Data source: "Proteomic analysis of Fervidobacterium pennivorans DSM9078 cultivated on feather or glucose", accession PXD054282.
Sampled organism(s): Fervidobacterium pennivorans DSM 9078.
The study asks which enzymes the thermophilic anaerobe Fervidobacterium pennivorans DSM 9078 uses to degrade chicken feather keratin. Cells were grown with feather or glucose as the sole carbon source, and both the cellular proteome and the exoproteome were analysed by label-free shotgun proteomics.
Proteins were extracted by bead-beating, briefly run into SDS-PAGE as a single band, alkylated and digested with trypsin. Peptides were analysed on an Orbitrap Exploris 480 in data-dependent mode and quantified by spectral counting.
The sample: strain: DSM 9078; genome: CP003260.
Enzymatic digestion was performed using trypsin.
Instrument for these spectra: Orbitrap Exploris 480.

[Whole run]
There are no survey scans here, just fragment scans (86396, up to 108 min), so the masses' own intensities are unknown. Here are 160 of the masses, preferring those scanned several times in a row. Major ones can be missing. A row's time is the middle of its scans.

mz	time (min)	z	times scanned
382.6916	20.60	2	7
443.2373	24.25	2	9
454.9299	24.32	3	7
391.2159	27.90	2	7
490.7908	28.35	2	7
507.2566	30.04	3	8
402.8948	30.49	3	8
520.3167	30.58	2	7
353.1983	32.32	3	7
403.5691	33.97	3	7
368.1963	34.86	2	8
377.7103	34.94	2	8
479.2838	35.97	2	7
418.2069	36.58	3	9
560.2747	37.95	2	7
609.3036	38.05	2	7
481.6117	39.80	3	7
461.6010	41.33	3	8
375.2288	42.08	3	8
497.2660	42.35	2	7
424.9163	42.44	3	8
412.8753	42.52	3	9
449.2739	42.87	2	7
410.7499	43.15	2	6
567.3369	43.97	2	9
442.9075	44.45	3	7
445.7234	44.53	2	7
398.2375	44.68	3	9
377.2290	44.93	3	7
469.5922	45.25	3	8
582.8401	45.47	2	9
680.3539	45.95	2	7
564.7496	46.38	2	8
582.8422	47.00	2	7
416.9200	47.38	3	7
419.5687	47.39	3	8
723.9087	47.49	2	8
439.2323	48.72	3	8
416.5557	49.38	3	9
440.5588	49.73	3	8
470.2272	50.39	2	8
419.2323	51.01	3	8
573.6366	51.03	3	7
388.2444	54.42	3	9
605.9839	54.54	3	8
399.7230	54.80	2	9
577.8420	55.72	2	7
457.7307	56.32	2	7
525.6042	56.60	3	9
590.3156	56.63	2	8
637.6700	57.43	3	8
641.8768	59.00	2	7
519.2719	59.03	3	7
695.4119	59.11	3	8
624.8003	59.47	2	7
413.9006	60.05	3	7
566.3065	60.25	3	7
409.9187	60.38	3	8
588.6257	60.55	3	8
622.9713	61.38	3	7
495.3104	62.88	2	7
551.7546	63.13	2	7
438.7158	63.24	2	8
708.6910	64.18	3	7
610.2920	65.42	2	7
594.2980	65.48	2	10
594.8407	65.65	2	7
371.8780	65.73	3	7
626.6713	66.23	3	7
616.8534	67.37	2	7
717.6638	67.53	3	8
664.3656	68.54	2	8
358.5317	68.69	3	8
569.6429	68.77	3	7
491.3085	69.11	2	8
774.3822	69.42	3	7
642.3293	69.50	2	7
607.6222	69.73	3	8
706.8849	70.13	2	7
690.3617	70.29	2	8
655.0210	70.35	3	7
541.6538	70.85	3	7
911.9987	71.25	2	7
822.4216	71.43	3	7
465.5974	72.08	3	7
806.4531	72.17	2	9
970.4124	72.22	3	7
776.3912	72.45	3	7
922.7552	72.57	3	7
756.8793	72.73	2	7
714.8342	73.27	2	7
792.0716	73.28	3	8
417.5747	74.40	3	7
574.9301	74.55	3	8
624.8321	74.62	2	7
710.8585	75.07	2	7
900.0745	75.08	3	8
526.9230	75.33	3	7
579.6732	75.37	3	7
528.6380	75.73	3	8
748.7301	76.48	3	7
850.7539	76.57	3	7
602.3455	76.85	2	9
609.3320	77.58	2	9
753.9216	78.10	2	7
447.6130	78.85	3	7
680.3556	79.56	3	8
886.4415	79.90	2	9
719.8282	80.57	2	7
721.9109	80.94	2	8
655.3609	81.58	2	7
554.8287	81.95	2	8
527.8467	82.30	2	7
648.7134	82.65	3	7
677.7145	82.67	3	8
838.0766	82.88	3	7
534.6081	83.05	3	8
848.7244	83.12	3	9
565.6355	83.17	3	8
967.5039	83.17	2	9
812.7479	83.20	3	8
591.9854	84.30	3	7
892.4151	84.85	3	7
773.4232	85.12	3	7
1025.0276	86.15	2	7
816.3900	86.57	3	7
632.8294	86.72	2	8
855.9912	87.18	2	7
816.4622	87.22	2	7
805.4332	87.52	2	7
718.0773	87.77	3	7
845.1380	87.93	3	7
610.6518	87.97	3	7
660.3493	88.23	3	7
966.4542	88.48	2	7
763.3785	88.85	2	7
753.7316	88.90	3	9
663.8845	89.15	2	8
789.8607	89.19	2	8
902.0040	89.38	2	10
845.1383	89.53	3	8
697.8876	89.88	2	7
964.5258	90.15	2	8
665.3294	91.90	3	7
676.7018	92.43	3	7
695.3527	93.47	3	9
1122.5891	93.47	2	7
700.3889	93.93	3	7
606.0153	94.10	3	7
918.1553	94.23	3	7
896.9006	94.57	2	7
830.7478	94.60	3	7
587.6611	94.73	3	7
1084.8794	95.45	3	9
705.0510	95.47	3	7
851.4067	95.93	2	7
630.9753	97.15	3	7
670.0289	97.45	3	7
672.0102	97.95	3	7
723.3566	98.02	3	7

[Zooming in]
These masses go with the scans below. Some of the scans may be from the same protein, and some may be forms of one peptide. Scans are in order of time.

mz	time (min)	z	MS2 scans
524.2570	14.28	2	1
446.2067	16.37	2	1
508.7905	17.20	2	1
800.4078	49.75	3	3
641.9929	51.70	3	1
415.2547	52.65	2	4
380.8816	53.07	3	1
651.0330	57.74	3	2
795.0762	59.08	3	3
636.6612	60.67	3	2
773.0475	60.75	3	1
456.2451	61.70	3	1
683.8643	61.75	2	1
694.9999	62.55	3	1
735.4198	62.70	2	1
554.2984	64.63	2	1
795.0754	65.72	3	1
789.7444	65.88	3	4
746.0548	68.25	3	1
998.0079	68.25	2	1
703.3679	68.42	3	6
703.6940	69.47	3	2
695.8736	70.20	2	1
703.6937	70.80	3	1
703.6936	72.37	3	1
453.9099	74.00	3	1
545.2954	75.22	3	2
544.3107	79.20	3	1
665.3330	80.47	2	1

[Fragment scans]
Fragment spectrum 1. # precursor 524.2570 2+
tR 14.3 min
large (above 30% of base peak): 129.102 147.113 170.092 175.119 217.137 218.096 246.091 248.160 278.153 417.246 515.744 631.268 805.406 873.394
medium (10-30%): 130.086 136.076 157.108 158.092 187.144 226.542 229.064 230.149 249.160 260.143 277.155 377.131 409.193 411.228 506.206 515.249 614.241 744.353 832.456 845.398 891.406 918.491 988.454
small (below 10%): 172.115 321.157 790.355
Sequence: RTEEDIER
How sure: confident, 99%
Ions assigned: 175.119 is y1+, 631.268 is b5+, 515.744 is precursor-NH3++, 417.246 is y3+, 873.394 is b7+, 891.406 is y7+, 744.353 is b6+, 515.249 is precursor-H2O++, 158.092 is y1-NH3+, 614.241 is b5-NH3+, 845.398 is a7+, 157.108 is y1-H2O+, 790.355 is y6+

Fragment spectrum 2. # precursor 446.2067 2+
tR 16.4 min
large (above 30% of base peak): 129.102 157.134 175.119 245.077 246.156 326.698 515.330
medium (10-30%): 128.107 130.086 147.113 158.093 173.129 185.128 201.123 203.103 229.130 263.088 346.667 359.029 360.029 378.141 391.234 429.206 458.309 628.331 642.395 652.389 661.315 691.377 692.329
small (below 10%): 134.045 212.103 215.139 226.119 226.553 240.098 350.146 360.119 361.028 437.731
Sequence: TEEDIER
How sure: probable, 90%
Ions assigned: 175.119 is y1+, 661.315 is y5+, 203.103 is a2+, 158.093 is y1-NH3+

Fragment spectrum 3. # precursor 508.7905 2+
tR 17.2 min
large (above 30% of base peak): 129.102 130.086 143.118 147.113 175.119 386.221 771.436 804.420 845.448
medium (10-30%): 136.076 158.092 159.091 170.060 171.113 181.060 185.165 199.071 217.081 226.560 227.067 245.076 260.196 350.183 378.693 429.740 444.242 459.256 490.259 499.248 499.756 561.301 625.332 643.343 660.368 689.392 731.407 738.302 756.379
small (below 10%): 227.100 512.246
Sequence: VLDKAVSER
How sure: confident, 99%
Ions assigned: 804.420 is y7+, 175.119 is y1+, 561.301 is y5+, 185.165 is a2+, 490.259 is y4+, 689.392 is y6+, 459.256 is y8++, 158.092 is y1-NH3+

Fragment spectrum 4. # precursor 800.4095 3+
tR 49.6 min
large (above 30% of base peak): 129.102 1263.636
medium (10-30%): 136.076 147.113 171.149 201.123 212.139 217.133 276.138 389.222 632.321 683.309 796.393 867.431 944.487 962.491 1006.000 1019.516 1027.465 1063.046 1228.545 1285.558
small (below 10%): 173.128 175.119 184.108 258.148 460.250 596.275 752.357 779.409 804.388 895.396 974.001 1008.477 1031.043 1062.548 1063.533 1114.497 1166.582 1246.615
Sequence: M[+15.9949]KLSTM[+15.9949]GNLKPFGPLYENAQK
How sure: confident, 99%
Ions assigned: 129.102 is y1-H2O+, 1263.636 is y11+, 1019.516 is y9+, 276.138 is b2+, 212.139 is b2-CH4SO+, 962.491 is y8+, 389.222 is b3+, 136.076 is immonium Y, 632.321 is y11++, 147.113 is y1+, 1063.046 is y19++ isotope, 944.487 is y8-H2O+, 1006.000 is y18++, 752.357 is y6+, 1166.582 is y10+, 1008.477 is b9+, 1246.615 is y11-NH3+, 258.148 is y2-NH3+, 460.250 is y4+, 1062.548 is y19++, 974.001 is y18-CH4SO++, 895.396 is b8+
Further peaks fit a co-eluting peptide: ISIGGGSC[+57.0215]AISGGYGSR (2+), giving 175.119 is y1+, 201.123 is b2+, 596.275 is y6+, 683.309 is y7+, 796.393 is y8+, 867.431 is y9+, 1027.465 is y10+, 1114.497 is y11+, 1285.558 is y14+

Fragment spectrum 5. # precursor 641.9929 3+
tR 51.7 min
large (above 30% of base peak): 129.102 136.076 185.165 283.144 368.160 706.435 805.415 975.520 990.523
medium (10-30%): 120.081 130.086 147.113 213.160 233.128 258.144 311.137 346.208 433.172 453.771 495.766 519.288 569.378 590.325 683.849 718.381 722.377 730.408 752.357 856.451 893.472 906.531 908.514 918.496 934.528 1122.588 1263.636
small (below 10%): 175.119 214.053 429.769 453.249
Compared with scan 4, the neutral mass is about 475.25 Da lighter. Recurring here: scan 4's y1+, y6+ and y11+.
Sequence: TM[+15.9949]GNLKPFGPLYENAQK
How sure: probable, 85%
Alternative assignments: anything else [unlikely, 15%]
Ions assigned: 136.076 is immonium Y, 129.102 is y1-H2O+, 120.081 is immonium F, 147.113 is y1+, 1263.636 is y11+, 346.208 is y3+, 258.144 is y2-NH3+, 752.357 is y6+, 130.086 is y1-NH3+

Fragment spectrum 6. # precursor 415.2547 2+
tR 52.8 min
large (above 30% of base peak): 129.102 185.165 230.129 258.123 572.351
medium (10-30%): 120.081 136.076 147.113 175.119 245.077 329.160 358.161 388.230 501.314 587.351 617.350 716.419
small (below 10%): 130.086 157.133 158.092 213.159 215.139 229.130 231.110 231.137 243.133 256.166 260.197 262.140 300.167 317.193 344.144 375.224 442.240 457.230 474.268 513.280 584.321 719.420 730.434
Sequence: LVDELLK
How sure: possible, 45%
Alternative assignments: VLEILDK [unlikely, 35%]; anything else [unlikely, 20%]
The fragments do not clearly separate these candidates.
Ions assigned (first sequence): 129.102 is y1-H2O+, 185.165 is a2+, 617.350 is y5+, 147.113 is y1+, 716.419 is y6+, 260.197 is y2+, 130.086 is y1-NH3+, 213.159 is b2+, 457.230 is b4+

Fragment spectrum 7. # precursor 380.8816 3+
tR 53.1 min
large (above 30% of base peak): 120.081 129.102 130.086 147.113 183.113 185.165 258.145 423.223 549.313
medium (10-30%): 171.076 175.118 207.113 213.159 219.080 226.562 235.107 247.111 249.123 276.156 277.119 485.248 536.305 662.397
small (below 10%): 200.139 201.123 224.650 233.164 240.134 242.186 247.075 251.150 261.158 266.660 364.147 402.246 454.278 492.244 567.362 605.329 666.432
Sequence: LKSFEIFEK
How sure: possible, 50%
Alternative assignments: IKSFEIFEK [possible, 50%]
The sequence fits with Ile and with Leu.
Ions assigned (first sequence): 120.081 is immonium F, 129.102 is y1-H2O+, 147.113 is y1+, 423.223 is y3+, 130.086 is y1-NH3+, 258.145 is y2-H2O+, 276.156 is y2+, 536.305 is y4+, 364.147 is int. SFE, 242.186 is b2+, 605.329 is b5+, 492.244 is int. KSFE

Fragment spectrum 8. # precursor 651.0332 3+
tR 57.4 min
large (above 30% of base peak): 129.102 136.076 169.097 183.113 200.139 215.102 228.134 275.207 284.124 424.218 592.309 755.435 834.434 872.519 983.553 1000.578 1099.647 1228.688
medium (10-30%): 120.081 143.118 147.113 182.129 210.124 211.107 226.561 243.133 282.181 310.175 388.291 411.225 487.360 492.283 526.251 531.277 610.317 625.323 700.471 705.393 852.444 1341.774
Sequence: no peptide assigned

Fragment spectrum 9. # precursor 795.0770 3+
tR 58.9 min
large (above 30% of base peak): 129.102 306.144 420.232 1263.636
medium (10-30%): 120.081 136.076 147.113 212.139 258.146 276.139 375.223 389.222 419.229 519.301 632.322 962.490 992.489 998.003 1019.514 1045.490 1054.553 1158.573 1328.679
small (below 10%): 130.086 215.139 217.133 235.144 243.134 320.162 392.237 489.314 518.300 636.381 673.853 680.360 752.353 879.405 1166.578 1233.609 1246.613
Compared with scan 4, this peptide measures about 16.00 Da lighter. The peaks in common include scan 4's b3+, y1+, y6+, y8+, y9+, y10+, y11+ and y11++. Moved by the same mass, divided by the ion's charge: that scan's b8+ to 879.405, b9+ to 992.489, y18++ to 998.003, y19++ to 1054.553.
Sequence: M[+15.9949]KLSTMGNLKPFGPLYENAQK
How sure: confident, 99%
Ions assigned: 129.102 is y1-H2O+, 1263.636 is y11+, 1019.514 is y9+, 147.113 is y1+, 276.139 is b2+, 120.081 is immonium F, 389.222 is b3+, 212.139 is b2-CH4SO+, 962.490 is y8+, 258.146 is y2-NH3+, 998.003 is y18++, 136.076 is immonium Y, 632.322 is y11++, 992.489 is b9+, 1054.553 is y19++, 879.405 is b8+, 1246.613 is y11-NH3+, 752.353 is y6+, 673.853 is b12-H2O++, 1166.578 is y10+, 130.086 is y1-NH3+

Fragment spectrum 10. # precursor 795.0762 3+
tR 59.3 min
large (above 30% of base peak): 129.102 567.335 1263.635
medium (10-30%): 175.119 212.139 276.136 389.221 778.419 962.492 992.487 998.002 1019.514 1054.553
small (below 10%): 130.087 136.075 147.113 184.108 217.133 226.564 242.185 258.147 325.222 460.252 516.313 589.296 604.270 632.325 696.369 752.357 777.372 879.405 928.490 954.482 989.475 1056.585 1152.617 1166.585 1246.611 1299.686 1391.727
The same precursor as scan 9 and at about the same time. The peaks in common include that scan's y6+, y8+, y9+, y10+, y11+, y11++, y18++ and y19++.
Sequence: M[+15.9949]KLSTMGNLKPFGPLYENAQK
How sure: confident, 99%
Ions assigned: 129.102 is y1-H2O+, 1263.635 is y11+, 1019.514 is y9+, 276.136 is b2+, 212.139 is b2-CH4SO+, 389.221 is b3+, 962.492 is y8+, 992.487 is b9+, 998.002 is y18++, 1054.553 is y19++, 879.405 is b8+, 147.113 is y1+, 632.325 is y11++, 752.357 is y6+, 1166.585 is y10+, 136.075 is immonium Y, 1246.611 is y11-NH3+, 589.296 is y5+, 460.252 is y4+, 928.490 is b9-CH4SO+, 130.087 is y1-NH3+, 325.222 is b3-CH4SO+, 696.369 is y12++, 258.147 is y2-NH3+, 242.185 is int. KL, 1056.585 is b10-CH4SO+, 954.482 is y17++, 1391.727 is y12+

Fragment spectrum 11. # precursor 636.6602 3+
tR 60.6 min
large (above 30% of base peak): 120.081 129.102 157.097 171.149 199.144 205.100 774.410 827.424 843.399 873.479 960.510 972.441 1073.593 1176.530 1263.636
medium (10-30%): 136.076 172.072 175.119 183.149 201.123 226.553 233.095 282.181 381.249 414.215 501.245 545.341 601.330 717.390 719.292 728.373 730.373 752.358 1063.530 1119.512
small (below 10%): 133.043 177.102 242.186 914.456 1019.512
Compared with scan 10, the neutral mass is about 475.25 Da lighter. The peaks in common include that scan's y6+, y9+ and y11+.
Sequence: TMGNLKPFGPLYENAQK
How sure: likely, 75%
Alternative assignments: anything else [unlikely, 25%]
Ions assigned: 120.081 is immonium F, 129.102 is y1-H2O+, 205.100 is a2+, 1263.636 is y11+, 136.076 is immonium Y, 752.358 is y6+, 233.095 is b2+, 1019.512 is y9+

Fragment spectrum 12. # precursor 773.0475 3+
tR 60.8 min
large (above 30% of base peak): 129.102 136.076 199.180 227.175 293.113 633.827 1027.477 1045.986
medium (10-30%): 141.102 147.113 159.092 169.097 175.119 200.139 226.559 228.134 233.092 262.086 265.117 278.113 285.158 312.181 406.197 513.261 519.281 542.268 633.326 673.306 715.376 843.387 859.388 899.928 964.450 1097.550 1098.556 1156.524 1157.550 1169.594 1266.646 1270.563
Sequence: LIYEISEAKNEPAWMTEHR
How sure: confident, 99%
Ions assigned: 199.180 is a2+, 136.076 is immonium Y, 1027.477 is y8+, 227.175 is b2+, 293.113 is int. YE, 1045.986 is y17++, 673.306 is y5+, 1270.563 is y10+, 843.387 is y14++, 859.388 is y6+, 175.119 is y1+, 899.928 is y15++, 159.092 is immonium W, 542.268 is y4+, 312.181 is y2+, 141.102 is int. PA-CO, 1156.524 is y9+, 169.097 is int. PA, 265.117 is int. YE-CO, 200.139 is int. AK, 964.450 is y16++, 406.197 is int. IYE, 519.281 is b4+

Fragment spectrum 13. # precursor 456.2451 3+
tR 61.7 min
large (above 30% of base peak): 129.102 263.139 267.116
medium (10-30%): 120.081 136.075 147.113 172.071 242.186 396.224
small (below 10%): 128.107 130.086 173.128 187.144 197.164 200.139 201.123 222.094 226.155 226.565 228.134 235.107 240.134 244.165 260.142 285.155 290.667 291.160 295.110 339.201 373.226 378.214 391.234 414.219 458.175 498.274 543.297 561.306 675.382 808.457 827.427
Sequence: MKLSTMGNLKPF
How sure: confident, 99%
Ions assigned: 263.139 is y2+, 120.081 is immonium F, 391.234 is y3+, 285.155 is int. GNL, 675.382 is y6+, 561.306 is b5+, 260.142 is b2+, 373.226 is b3+, 543.297 is b5-H2O+

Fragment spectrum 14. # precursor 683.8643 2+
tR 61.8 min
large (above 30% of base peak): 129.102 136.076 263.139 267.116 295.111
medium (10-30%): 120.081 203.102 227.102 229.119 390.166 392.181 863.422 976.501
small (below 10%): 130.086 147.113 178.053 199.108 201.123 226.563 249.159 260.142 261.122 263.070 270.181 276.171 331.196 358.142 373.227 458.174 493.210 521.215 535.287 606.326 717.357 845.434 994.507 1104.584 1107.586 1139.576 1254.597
The same neutral mass as scan 13, in a different charge state and at about the same time. Shared peaks include that scan's b2+, b3+ and y2+.
Sequence: MKLSTMGNLKPF
How sure: likely, 80%
Alternative assignments: anything else [unlikely, 20%]
Ions assigned: 263.139 is y2+, 863.422 is b8+, 976.501 is b9+, 120.081 is immonium F, 260.142 is b2+, 373.227 is b3+, 1107.586 is y10+, 1104.584 is b10+, 994.507 is y9+

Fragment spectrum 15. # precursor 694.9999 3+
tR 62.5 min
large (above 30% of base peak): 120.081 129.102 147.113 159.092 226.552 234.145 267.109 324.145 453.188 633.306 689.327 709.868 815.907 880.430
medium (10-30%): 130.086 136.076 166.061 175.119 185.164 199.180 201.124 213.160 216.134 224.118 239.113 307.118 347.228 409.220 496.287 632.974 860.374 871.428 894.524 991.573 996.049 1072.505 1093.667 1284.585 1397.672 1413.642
Sequence: WHEPDWGVSREELDLSK
How sure: probable, 90%
Ions assigned: 324.145 is b2+, 129.102 is y1-H2O+, 815.907 is y14++, 147.113 is y1+, 453.188 is b3+, 234.145 is y2+, 159.092 is immonium W, 880.430 is y15++, 633.306 is y16+++ isotope, 267.109 is int. HE, 689.327 is precursor-NH3+++, 709.868 is y12++, 347.228 is y3+, 860.374 is b14-NH3++, 130.086 is y1-NH3+, 632.974 is y16+++, 871.428 is y15-H2O++, 216.134 is y2-H2O+, 239.113 is int. HE-CO, 201.124 is int. LS

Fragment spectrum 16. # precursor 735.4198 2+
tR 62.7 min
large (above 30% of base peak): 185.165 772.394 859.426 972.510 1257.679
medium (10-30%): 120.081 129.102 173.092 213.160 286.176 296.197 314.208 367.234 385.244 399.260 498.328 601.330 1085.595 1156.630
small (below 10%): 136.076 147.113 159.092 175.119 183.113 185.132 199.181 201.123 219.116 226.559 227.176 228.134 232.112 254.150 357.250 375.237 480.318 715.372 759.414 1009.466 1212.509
Sequence: IVTAIISGNPELSR
How sure: confident, 99%
Ions assigned: 972.510 is y9+, 859.426 is y8+, 772.394 is y7+, 1257.679 is y12+, 185.165 is a2+, 1085.595 is y10+, 213.160 is b2+, 385.244 is b4+, 367.234 is b4-H2O+, 286.176 is int. TAI, 1156.630 is y11+, 601.330 is y5+, 314.208 is b3+, 296.197 is b3-H2O+, 173.092 is int. TA, 498.328 is b5+, 399.260 is int. TAII, 175.119 is y1+, 357.250 is a4+, 715.372 is y6+, 199.181 is int. II-CO, 201.123 is int. VT, 480.318 is b5-H2O+, 183.113 is int. VT-H2O, 375.237 is y3+, 227.176 is int. II

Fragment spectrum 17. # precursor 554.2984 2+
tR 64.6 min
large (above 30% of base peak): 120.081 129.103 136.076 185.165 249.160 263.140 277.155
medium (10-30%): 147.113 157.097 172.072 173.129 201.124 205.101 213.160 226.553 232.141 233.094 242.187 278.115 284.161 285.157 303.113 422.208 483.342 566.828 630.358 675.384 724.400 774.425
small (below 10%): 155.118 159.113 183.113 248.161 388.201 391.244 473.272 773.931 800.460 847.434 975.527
Sequence: LSTMGNLKPF
How sure: likely, 65%
Alternative assignments: anything else [unlikely, 35%]
Ions assigned: 263.140 is y2+, 120.081 is immonium F, 173.129 is a2+, 284.161 is b3-H2O+, 201.124 is b2+, 285.157 is int. GNL, 675.384 is y6+, 303.113 is int. MGN, 183.113 is b2-H2O+

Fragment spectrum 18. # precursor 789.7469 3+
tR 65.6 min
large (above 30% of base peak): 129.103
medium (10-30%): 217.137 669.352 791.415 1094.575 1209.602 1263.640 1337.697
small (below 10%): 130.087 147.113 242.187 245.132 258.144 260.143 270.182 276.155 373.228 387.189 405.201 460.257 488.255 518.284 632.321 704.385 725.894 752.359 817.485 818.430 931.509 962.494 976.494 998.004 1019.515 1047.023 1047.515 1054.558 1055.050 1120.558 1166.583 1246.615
Relative to scan 10, this peptide measures about 15.99 Da lighter. Shared peaks include that scan's y6+, y8+, y9+, y10+, y11+, y11++, y18++ and y19++. Moved by the same mass: scan 10's b2+ to 260.143, b3+ to 373.228, b9+ to 976.494.
Sequence: MKLSTMGNLKPFGPLYENAQK
How sure: confident, 99%
Ions assigned: 129.103 is y1-H2O+, 1263.640 is y11+, 260.143 is b2+, 1019.515 is y9+, 373.228 is b3+, 147.113 is y1+, 1054.558 is y19++, 258.144 is y2-NH3+, 998.004 is y18++, 962.494 is y8+, 130.087 is y1-NH3+, 460.257 is b4+, 1166.583 is y10+, 1047.023 is b19++, 752.359 is y6+, 1246.615 is y11-NH3+, 632.321 is y11++, 976.494 is b9+

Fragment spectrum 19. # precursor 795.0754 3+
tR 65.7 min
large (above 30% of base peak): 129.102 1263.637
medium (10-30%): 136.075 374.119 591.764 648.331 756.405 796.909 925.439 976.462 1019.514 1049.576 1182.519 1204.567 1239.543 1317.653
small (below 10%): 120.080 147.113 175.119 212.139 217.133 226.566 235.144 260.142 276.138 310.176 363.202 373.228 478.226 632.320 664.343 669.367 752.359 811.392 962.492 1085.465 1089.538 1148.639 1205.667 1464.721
Same precursor as scan 10, but 6 min later. A modification may sit on another residue here, which would move the fragments between the two sites. Recurring here: that scan's y1+, y6+, y8+, y9+, y11+ and y11++.
Sequence: MKLSTM[+15.9949]GNLKPFGPLYENAQK
How sure: likely, 80%
Alternative assignments: M[+15.9949]KLSTMGNLKPFGPLYENAQK [unlikely, 10%]
The doubt is over which residue is modified.
Ions assigned (first sequence): 129.102 is y1-H2O+, 1263.637 is y11+, 1019.514 is y9+, 136.075 is immonium Y, 962.492 is y8+, 147.113 is y1+, 260.142 is b2+, 373.228 is b3+, 120.080 is immonium F, 752.359 is y6+, 632.320 is y11++

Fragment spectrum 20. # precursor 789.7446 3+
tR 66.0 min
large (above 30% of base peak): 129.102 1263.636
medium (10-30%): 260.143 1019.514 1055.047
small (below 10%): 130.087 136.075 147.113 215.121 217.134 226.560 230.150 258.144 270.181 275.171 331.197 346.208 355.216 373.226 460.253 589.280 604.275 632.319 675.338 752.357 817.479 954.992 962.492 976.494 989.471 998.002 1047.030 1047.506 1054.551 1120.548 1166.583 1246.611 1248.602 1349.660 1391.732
Same precursor as scan 18 and at about the same time. The peaks in common include scan 18's y6+, y8+, y9+, y10+, y11+, y11++, y18++ and y19++.
Sequence: MKLSTMGNLKPFGPLYENAQK
How sure: confident, 99%
Ions assigned: 129.102 is y1-H2O+, 1263.636 is y11+, 260.143 is b2+, 1019.514 is y9+, 1055.047 is y19++ isotope, 373.226 is b3+, 1054.551 is y19++, 998.002 is y18++, 962.492 is y8+, 752.357 is y6+, 632.319 is y11++, 1166.583 is y10+, 147.113 is y1+, 976.494 is b9+, 258.144 is y2-NH3+, 1246.611 is y11-NH3+, 1391.732 is y12+, 355.216 is b3-H2O+, 1047.030 is b19++, 346.208 is y3+, 136.075 is immonium Y, 130.087 is y1-NH3+, 275.171 is y2+

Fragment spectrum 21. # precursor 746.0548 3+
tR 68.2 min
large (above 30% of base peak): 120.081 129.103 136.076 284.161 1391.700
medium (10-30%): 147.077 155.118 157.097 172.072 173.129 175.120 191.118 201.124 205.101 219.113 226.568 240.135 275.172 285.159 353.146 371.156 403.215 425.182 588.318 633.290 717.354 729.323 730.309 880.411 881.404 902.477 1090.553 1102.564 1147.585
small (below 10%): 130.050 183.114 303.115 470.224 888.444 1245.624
Sequence: LSTMGNLKPFGPLYENAQKQ
How sure: confident, 99%
Ions assigned: 1391.700 is y12+, 136.076 is immonium Y, 284.161 is b3-H2O+, 120.081 is immonium F, 275.172 is y2+, 880.411 is y7+, 173.129 is a2+, 201.124 is b2+, 147.077 is y1+, 717.354 is b7+, 172.072 is int. GN, 1147.585 is y10+, 285.159 is int. GNL, 902.477 is y16++, 588.318 is y5+, 1090.553 is y9+, 183.114 is b2-H2O+, 303.115 is int. MGN, 130.050 is y1-NH3+

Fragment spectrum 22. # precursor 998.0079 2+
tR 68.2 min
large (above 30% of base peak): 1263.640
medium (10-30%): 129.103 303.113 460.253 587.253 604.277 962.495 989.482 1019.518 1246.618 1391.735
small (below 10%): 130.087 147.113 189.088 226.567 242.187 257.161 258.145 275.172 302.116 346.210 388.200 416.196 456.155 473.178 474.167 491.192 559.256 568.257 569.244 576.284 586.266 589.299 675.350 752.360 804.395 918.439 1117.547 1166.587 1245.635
Compared with scan 20, this peptide measures about 372.21 Da lighter. The peaks in common include that scan's y2+, y3+, y6+, y8+, y9+, y10+, y11+ and y12+. Shifted by that mass: scan 20's b9+ to 604.277 (b6+ here).
Sequence: STMGNLKPFGPLYENAQK
How sure: confident, 99%
Ions assigned: 1263.640 is y11+, 129.103 is y1-H2O+, 604.277 is b6+, 1019.518 is y9+, 1391.735 is y12+, 1246.618 is y11-NH3+, 962.495 is y8+, 303.113 is int. MGN, 460.253 is y4+, 587.253 is b6-NH3+, 474.167 is b5-NH3+, 258.145 is y2-NH3+, 491.192 is b5+, 752.360 is y6+, 589.299 is y5+, 257.161 is y2-H2O+, 275.172 is y2+, 147.113 is y1+, 346.210 is y3+, 242.187 is int. LK, 302.116 is b3-H2O+, 416.196 is int. MGNL, 675.350 is int. PFGPLY, 1166.587 is y10+, 576.284 is a6+, 1245.635 is y11-H2O+, 189.088 is b2+, 586.266 is b6-H2O+, 130.087 is y1-NH3+, 473.178 is b5-H2O+

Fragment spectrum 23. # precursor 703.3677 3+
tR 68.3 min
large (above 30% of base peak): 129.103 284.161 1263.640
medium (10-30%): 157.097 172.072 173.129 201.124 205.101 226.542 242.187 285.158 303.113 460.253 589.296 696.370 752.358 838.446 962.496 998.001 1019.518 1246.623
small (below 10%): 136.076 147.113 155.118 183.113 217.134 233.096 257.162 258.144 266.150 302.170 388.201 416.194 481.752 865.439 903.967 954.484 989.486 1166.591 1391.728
Relative to scan 22, the neutral mass is about 113.08 Da heavier. Recurring here: scan 22's y4+, y5+, y6+, y8+, y9+, y10+, y11+ and y12+. Shifted by that mass: that scan's b2+ to 302.170 (b3+ here).
Sequence: LSTMGNLKPFGPLYENAQK
How sure: confident, 99%
Ions assigned: 1263.640 is y11+, 129.103 is y1-H2O+, 284.161 is b3-H2O+, 173.129 is a2+, 752.358 is y6+, 1019.518 is y9+, 838.446 is y15++, 201.124 is b2+, 303.113 is int. MGN, 172.072 is int. GN, 962.496 is y8+, 205.101 is int. TM-CO, 285.158 is int. GNL, 589.296 is y5+, 460.253 is y4+, 242.187 is int. LK, 998.001 is y18++, 1246.623 is y11-NH3+, 696.370 is y12++, 903.967 is y16++, 1166.591 is y10+, 865.439 is y7+, 147.113 is y1+, 1391.728 is y12+, 954.484 is y17++, 183.113 is b2-H2O+, 258.144 is y2-NH3+, 136.076 is immonium Y, 257.162 is y2-H2O+, 302.170 is b3+, 416.194 is int. MGNL, 989.486 is y18-NH3++, 233.096 is int. TM, 481.752 is y8++

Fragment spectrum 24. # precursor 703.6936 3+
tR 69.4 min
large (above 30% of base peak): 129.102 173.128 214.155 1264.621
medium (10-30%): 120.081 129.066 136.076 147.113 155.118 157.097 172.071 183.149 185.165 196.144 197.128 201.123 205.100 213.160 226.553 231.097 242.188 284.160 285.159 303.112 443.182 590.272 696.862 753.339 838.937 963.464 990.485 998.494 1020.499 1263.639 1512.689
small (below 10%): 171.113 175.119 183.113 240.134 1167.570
Compared with scan 23, the neutral mass is about 0.98 Da heavier. Recurring here: scan 23's b2+ and y1+. Moved by the same mass: that scan's y5+ to 590.272, y6+ to 753.339, y9+ to 1020.499, y10+ to 1167.570, y11+ to 1264.621.
Sequence: LSTMGNLKPFGPLYENAQ[+0.9840]K
How sure: possible, 60%
Alternative assignments: LSTMGNLKPFGPLYEN[+0.9840]AQK [unlikely, 35%]
The doubt is over which residue is modified.
Ions assigned (first sequence): 1264.621 is y11+, 129.102 is y1-H2O+, 173.128 is a2+, 284.160 is b3-H2O+, 136.076 is immonium Y, 201.123 is b2+, 1020.499 is y9+, 120.081 is immonium F, 147.113 is y1+, 753.339 is y6+, 172.071 is int. GN, 838.937 is y15++, 303.112 is int. MGN, 998.494 is y18++, 590.272 is y5+, 242.188 is int. LK, 696.862 is y12++, 183.113 is b2-H2O+, 1167.570 is y10+

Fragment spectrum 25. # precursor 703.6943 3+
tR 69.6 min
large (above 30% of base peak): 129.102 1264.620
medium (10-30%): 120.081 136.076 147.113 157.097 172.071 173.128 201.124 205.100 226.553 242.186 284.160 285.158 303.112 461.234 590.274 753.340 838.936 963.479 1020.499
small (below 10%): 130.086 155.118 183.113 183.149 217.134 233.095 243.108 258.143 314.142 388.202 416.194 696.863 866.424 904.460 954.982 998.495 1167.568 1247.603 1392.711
Against scan 23, the neutral mass is about 0.98 Da heavier. Recurring here: that scan's b2+ and y1+. Moved by the same mass: that scan's y4+ to 461.234, y5+ to 590.274, y6+ to 753.340, y7+ to 866.424, y8+ to 963.479.
Sequence: LSTMGNLKPFGPLYENAQ[+0.9840]K
How sure: likely, 65%
Alternative assignments: LSTMGNLKPFGPLYEN[+0.9840]AQK [unlikely, 30%]
The doubt is over which residue is modified.
Ions assigned (first sequence): 1264.620 is y11+, 129.102 is y1-H2O+, 173.128 is a2+, 284.160 is b3-H2O+, 1020.499 is y9+, 753.340 is y6+, 201.124 is b2+, 172.071 is int. GN, 147.113 is y1+, 838.936 is y15++, 205.100 is int. TM-CO, 303.112 is int. MGN, 136.076 is immonium Y, 963.479 is y8+, 590.274 is y5+, 120.081 is immonium F, 242.186 is int. LK, 285.158 is int. GNL, 461.234 is y4+, 1247.603 is y11-NH3+, 183.113 is b2-H2O+, 998.495 is y18++, 696.863 is y12++, 1392.711 is y12+, 866.424 is y7+, 954.982 is y17++, 233.095 is int. TM, 1167.568 is y10+, 904.460 is y16++, 130.086 is y1-NH3+, 258.143 is y2-H2O+, 416.194 is int. MGNL

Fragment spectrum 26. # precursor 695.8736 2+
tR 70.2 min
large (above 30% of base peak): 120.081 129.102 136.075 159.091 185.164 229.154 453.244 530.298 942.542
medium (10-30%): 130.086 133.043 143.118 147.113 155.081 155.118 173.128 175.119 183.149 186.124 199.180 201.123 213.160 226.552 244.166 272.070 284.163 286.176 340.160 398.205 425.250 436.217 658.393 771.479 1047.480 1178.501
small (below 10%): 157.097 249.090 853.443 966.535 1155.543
Sequence: LSTM[+15.9949]GNLKPFGPL
How sure: confident, 99%
Ions assigned: 229.154 is y2+, 530.298 is y5+, 942.542 is y9+, 120.081 is immonium F, 201.123 is b2+, 286.176 is y3+, 658.393 is y6+, 284.163 is b3-H2O+, 173.128 is a2+, 771.479 is y7+

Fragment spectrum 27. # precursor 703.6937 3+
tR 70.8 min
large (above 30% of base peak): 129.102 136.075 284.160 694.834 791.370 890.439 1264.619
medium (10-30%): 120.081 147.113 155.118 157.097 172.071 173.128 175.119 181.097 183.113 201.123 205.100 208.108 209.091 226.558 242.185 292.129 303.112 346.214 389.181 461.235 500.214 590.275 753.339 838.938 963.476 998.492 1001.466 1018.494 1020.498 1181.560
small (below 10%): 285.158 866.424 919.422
Relative to scan 23, this peptide measures about 0.98 Da heavier. Shared peaks include that scan's b2+ and y1+. Moved by the same mass: that scan's y4+ to 461.235, y5+ to 590.275, y6+ to 753.339, y7+ to 866.424, y8+ to 963.476.
Sequence: LSTMGNLKPFGPLYEN[+0.9840]AQK
How sure: likely, 75%
Alternative assignments: LSTMGNLKPFGPLYENAQ[+0.9840]K [unlikely, 20%]
The doubt is over which residue is modified.
Ions assigned (first sequence): 1264.619 is y11+, 129.102 is y1-H2O+, 136.075 is immonium Y, 284.160 is b3-H2O+, 173.128 is a2+, 753.339 is y6+, 1020.498 is y9+, 201.123 is b2+, 147.113 is y1+, 838.938 is y15++, 120.081 is immonium F, 172.071 is int. GN, 963.476 is y8+, 303.112 is int. MGN, 590.275 is y5+, 461.235 is y4+, 242.185 is int. LK, 183.113 is b2-H2O+, 998.492 is y18++, 866.424 is y7+

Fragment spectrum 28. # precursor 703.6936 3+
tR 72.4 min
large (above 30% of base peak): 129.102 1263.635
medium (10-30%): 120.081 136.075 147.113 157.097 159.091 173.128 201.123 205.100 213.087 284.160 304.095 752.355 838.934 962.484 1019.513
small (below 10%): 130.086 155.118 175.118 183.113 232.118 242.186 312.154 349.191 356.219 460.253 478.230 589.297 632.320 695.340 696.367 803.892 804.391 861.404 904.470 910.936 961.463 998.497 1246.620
Against scan 23, the neutral mass is about 0.98 Da heavier. The peaks in common include that scan's y1+, y4+, y5+, y6+, y8+, y9+, y11+ and y12++. Shifted by that mass, divided by the ion's charge: scan 23's y15++ to 838.934, y18++ to 998.497.
Sequence: LSTMGN[+0.9840]LKPFGPLYENAQK
How sure: probable, 95%
Ions assigned: 129.102 is y1-H2O+, 1263.635 is y11+, 284.160 is b3-H2O+, 173.128 is a2+, 752.355 is y6+, 1019.513 is y9+, 201.123 is b2+, 147.113 is y1+, 136.075 is immonium Y, 962.484 is y8+, 120.081 is immonium F, 838.934 is y15++, 304.095 is int. MGN[+0.9840], 242.186 is int. LK, 632.320 is y11++, 589.297 is y5+, 460.253 is y4+, 130.086 is y1-NH3+, 183.113 is b2-H2O+, 696.367 is y12++, 998.497 is y18++

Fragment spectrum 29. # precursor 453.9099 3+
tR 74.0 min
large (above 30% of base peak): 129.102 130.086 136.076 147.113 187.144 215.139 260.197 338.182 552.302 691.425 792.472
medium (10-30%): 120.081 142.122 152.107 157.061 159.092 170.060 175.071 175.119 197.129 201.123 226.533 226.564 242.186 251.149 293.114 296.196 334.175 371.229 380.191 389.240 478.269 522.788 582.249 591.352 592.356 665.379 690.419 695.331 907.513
Sequence: SDLHELLYELK
How sure: confident, 99%
Ions assigned: 129.102 is y1-H2O+, 260.197 is y2+, 147.113 is y1+, 136.076 is immonium Y, 552.302 is y4+, 130.086 is y1-NH3+, 582.249 is b5+, 371.229 is y3-H2O+, 175.071 is a2+, 695.331 is b6+, 907.513 is y7+, 522.788 is y8++, 380.191 is int. LHE, 665.379 is y5+, 389.240 is y3+, 242.186 is y2-H2O+

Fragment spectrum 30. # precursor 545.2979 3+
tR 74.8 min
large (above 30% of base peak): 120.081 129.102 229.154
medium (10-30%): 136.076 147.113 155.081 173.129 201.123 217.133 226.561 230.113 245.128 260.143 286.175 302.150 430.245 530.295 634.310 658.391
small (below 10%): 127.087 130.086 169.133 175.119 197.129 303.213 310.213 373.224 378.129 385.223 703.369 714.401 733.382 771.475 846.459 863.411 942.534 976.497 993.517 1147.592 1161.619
Against scan 13, the neutral mass is about 267.16 Da heavier. The peaks in common include scan 13's b2+ and b3+. Shifted by that mass: that scan's y2+ to 530.295 (y5+ here), y3+ to 658.391 (y6+ here), y6+ to 942.534 (y9+ here).
Sequence: MKLSTMGNLKPFGPL
How sure: confident, 99%
Ions assigned: 120.081 is immonium F, 229.154 is y2+, 530.295 is y5+, 658.391 is y6+, 430.245 is int. KPFG, 302.150 is int. PFG, 286.175 is y3+, 260.143 is b2+, 976.497 is b9+, 942.534 is y9+, 373.224 is b3+, 863.411 is b8+, 703.369 is b13++, 771.475 is y7+

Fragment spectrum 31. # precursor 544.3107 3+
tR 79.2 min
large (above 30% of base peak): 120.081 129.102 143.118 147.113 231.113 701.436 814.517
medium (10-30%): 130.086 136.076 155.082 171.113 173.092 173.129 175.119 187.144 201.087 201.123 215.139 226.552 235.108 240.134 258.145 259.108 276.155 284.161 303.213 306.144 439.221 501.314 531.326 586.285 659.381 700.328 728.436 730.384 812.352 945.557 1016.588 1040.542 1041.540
Sequence: EAITSLAMLGIVEKR
How sure: confident, 99%
Ions assigned: 701.436 is y6+, 814.517 is y7+, 945.557 is y8+, 173.092 is a2+, 1016.588 is y9+, 201.087 is b2+, 531.326 is y4+, 175.119 is y1+, 659.381 is y12++, 303.213 is y2+

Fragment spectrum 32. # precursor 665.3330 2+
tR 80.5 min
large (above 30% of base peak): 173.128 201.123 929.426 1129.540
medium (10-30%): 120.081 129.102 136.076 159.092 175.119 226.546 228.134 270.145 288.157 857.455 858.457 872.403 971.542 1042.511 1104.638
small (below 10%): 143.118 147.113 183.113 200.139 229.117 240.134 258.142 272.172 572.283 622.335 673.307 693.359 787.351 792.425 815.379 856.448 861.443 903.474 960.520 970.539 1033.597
Sequence: SISIGGGWSFYR
How sure: confident, 99%
Ions assigned: 173.128 is a2+, 929.426 is y8+, 201.123 is b2+, 1129.540 is y10+, 270.145 is b3-H2O+, 872.403 is y7+, 120.081 is immonium F, 136.076 is immonium Y, 175.119 is y1+, 288.157 is b3+, 1042.511 is y9+, 228.134 is int. IGG, 159.092 is immonium W, 240.134 is int. SIG-H2O, 815.379 is y6+, 572.283 is y4+, 258.142 is int. SIG, 183.113 is b2-H2O+
Further peaks fit a co-eluting peptide: AKYGVQVDVIQVNFGDIK (3+), giving 147.113 is y1+, 200.139 is b2+, 693.359 is y6+, 792.425 is y7+, 861.443 is b8+, 960.520 is b9+

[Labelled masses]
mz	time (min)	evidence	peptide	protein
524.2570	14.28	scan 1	RTEEDIER	Transcriptional regulator (H9U9U7)
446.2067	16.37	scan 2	TEEDIER	Transcriptional regulator (H9U9U7)
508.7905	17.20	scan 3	VLDKAVSER	Transcriptional regulator (H9U9U7)
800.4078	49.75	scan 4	M[+15.9949]KLSTM[+15.9949]GNLKPFGPLYENAQK	Glutamate dehydrogenase (H9UD41)
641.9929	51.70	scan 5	TM[+15.9949]GNLKPFGPLYENAQK	Glutamate dehydrogenase (H9UD41)
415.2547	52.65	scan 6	LVDELLK (only a guess)	Beta-glucosidase (H9U9K9), if the peptide is right
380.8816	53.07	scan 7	LKSFEIFEK (I or L uncertain)	Iron-regulated ABC transporter membrane component SufB (H9UDZ7)
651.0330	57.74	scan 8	unknown	-
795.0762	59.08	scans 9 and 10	M[+15.9949]KLSTMGNLKPFGPLYENAQK	Glutamate dehydrogenase (H9UD41)
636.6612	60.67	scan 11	TMGNLKPFGPLYENAQK (uncertain)	Glutamate dehydrogenase (H9UD41), if the peptide is right
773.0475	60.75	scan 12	LIYEISEAKNEPAWMTEHR	Iron-regulated ABC transporter membrane component SufB (H9UDZ7)
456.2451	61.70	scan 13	MKLSTMGNLKPF	Glutamate dehydrogenase (H9UD41)
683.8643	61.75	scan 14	MKLSTMGNLKPF (uncertain)	Glutamate dehydrogenase (H9UD41), if the peptide is right
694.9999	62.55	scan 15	WHEPDWGVSREELDLSK	Iron-regulated ABC transporter membrane component SufB (H9UDZ7)
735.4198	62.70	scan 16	IVTAIISGNPELSR	Transcriptional regulator (H9U9U7)
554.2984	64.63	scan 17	LSTMGNLKPF (uncertain)	Glutamate dehydrogenase (H9UD41), if the peptide is right
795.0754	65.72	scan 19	MKLSTM[+15.9949]GNLKPFGPLYENAQK (site uncertain)	Glutamate dehydrogenase (H9UD41)
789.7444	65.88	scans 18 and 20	MKLSTMGNLKPFGPLYENAQK	Glutamate dehydrogenase (H9UD41)
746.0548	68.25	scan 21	LSTMGNLKPFGPLYENAQKQ	Glutamate dehydrogenase (H9UD41)
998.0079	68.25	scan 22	STMGNLKPFGPLYENAQK	Glutamate dehydrogenase (H9UD41)
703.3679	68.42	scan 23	LSTMGNLKPFGPLYENAQK	Glutamate dehydrogenase (H9UD41)
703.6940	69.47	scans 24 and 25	LSTMGNLKPFGPLYENAQ[+0.9840]K (site uncertain)	Glutamate dehydrogenase (H9UD41)
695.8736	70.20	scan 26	LSTM[+15.9949]GNLKPFGPL	Glutamate dehydrogenase (H9UD41)
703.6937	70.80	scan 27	LSTMGNLKPFGPLYEN[+0.9840]AQK (site uncertain)	Glutamate dehydrogenase (H9UD41)
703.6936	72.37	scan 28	LSTMGN[+0.9840]LKPFGPLYENAQK	Glutamate dehydrogenase (H9UD41)
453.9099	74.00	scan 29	SDLHELLYELK	Iron-regulated ABC transporter membrane component SufB (H9UDZ7)
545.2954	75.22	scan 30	MKLSTMGNLKPFGPL	Glutamate dehydrogenase (H9UD41)
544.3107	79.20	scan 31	EAITSLAMLGIVEKR	Transcriptional regulator (H9U9U7)
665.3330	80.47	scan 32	SISIGGGWSFYR	Iron-regulated ABC transporter membrane component SufB (H9UDZ7)

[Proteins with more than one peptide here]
- Scans 1, 2, 3, 16 and 31: 5 peptides of Transcriptional regulator (Ferpe_0135, H9U9U7). These scans cover residues 52-66, 119-126, 199-212 and 232-240 of its 251 residues.
- Scans 4, 5, 9, 10, 13, 18, 19, 20, 21, 22, 23, 24, 25, 26, 27, 28 and 30: 8 peptides of Glutamate dehydrogenase (Ferpe_1357, H9UD41). These scans cover residues 1-22 of its 427 residues. Scans 11, 14 and 17 may belong here too.
- Scans 7, 12, 15, 29 and 32: 5 peptides of Iron-regulated ABC transporter membrane component SufB (Ferpe_1682, H9UDZ7). These scans cover residues 2-12, 37-81 and 350-361 of its 469 residues.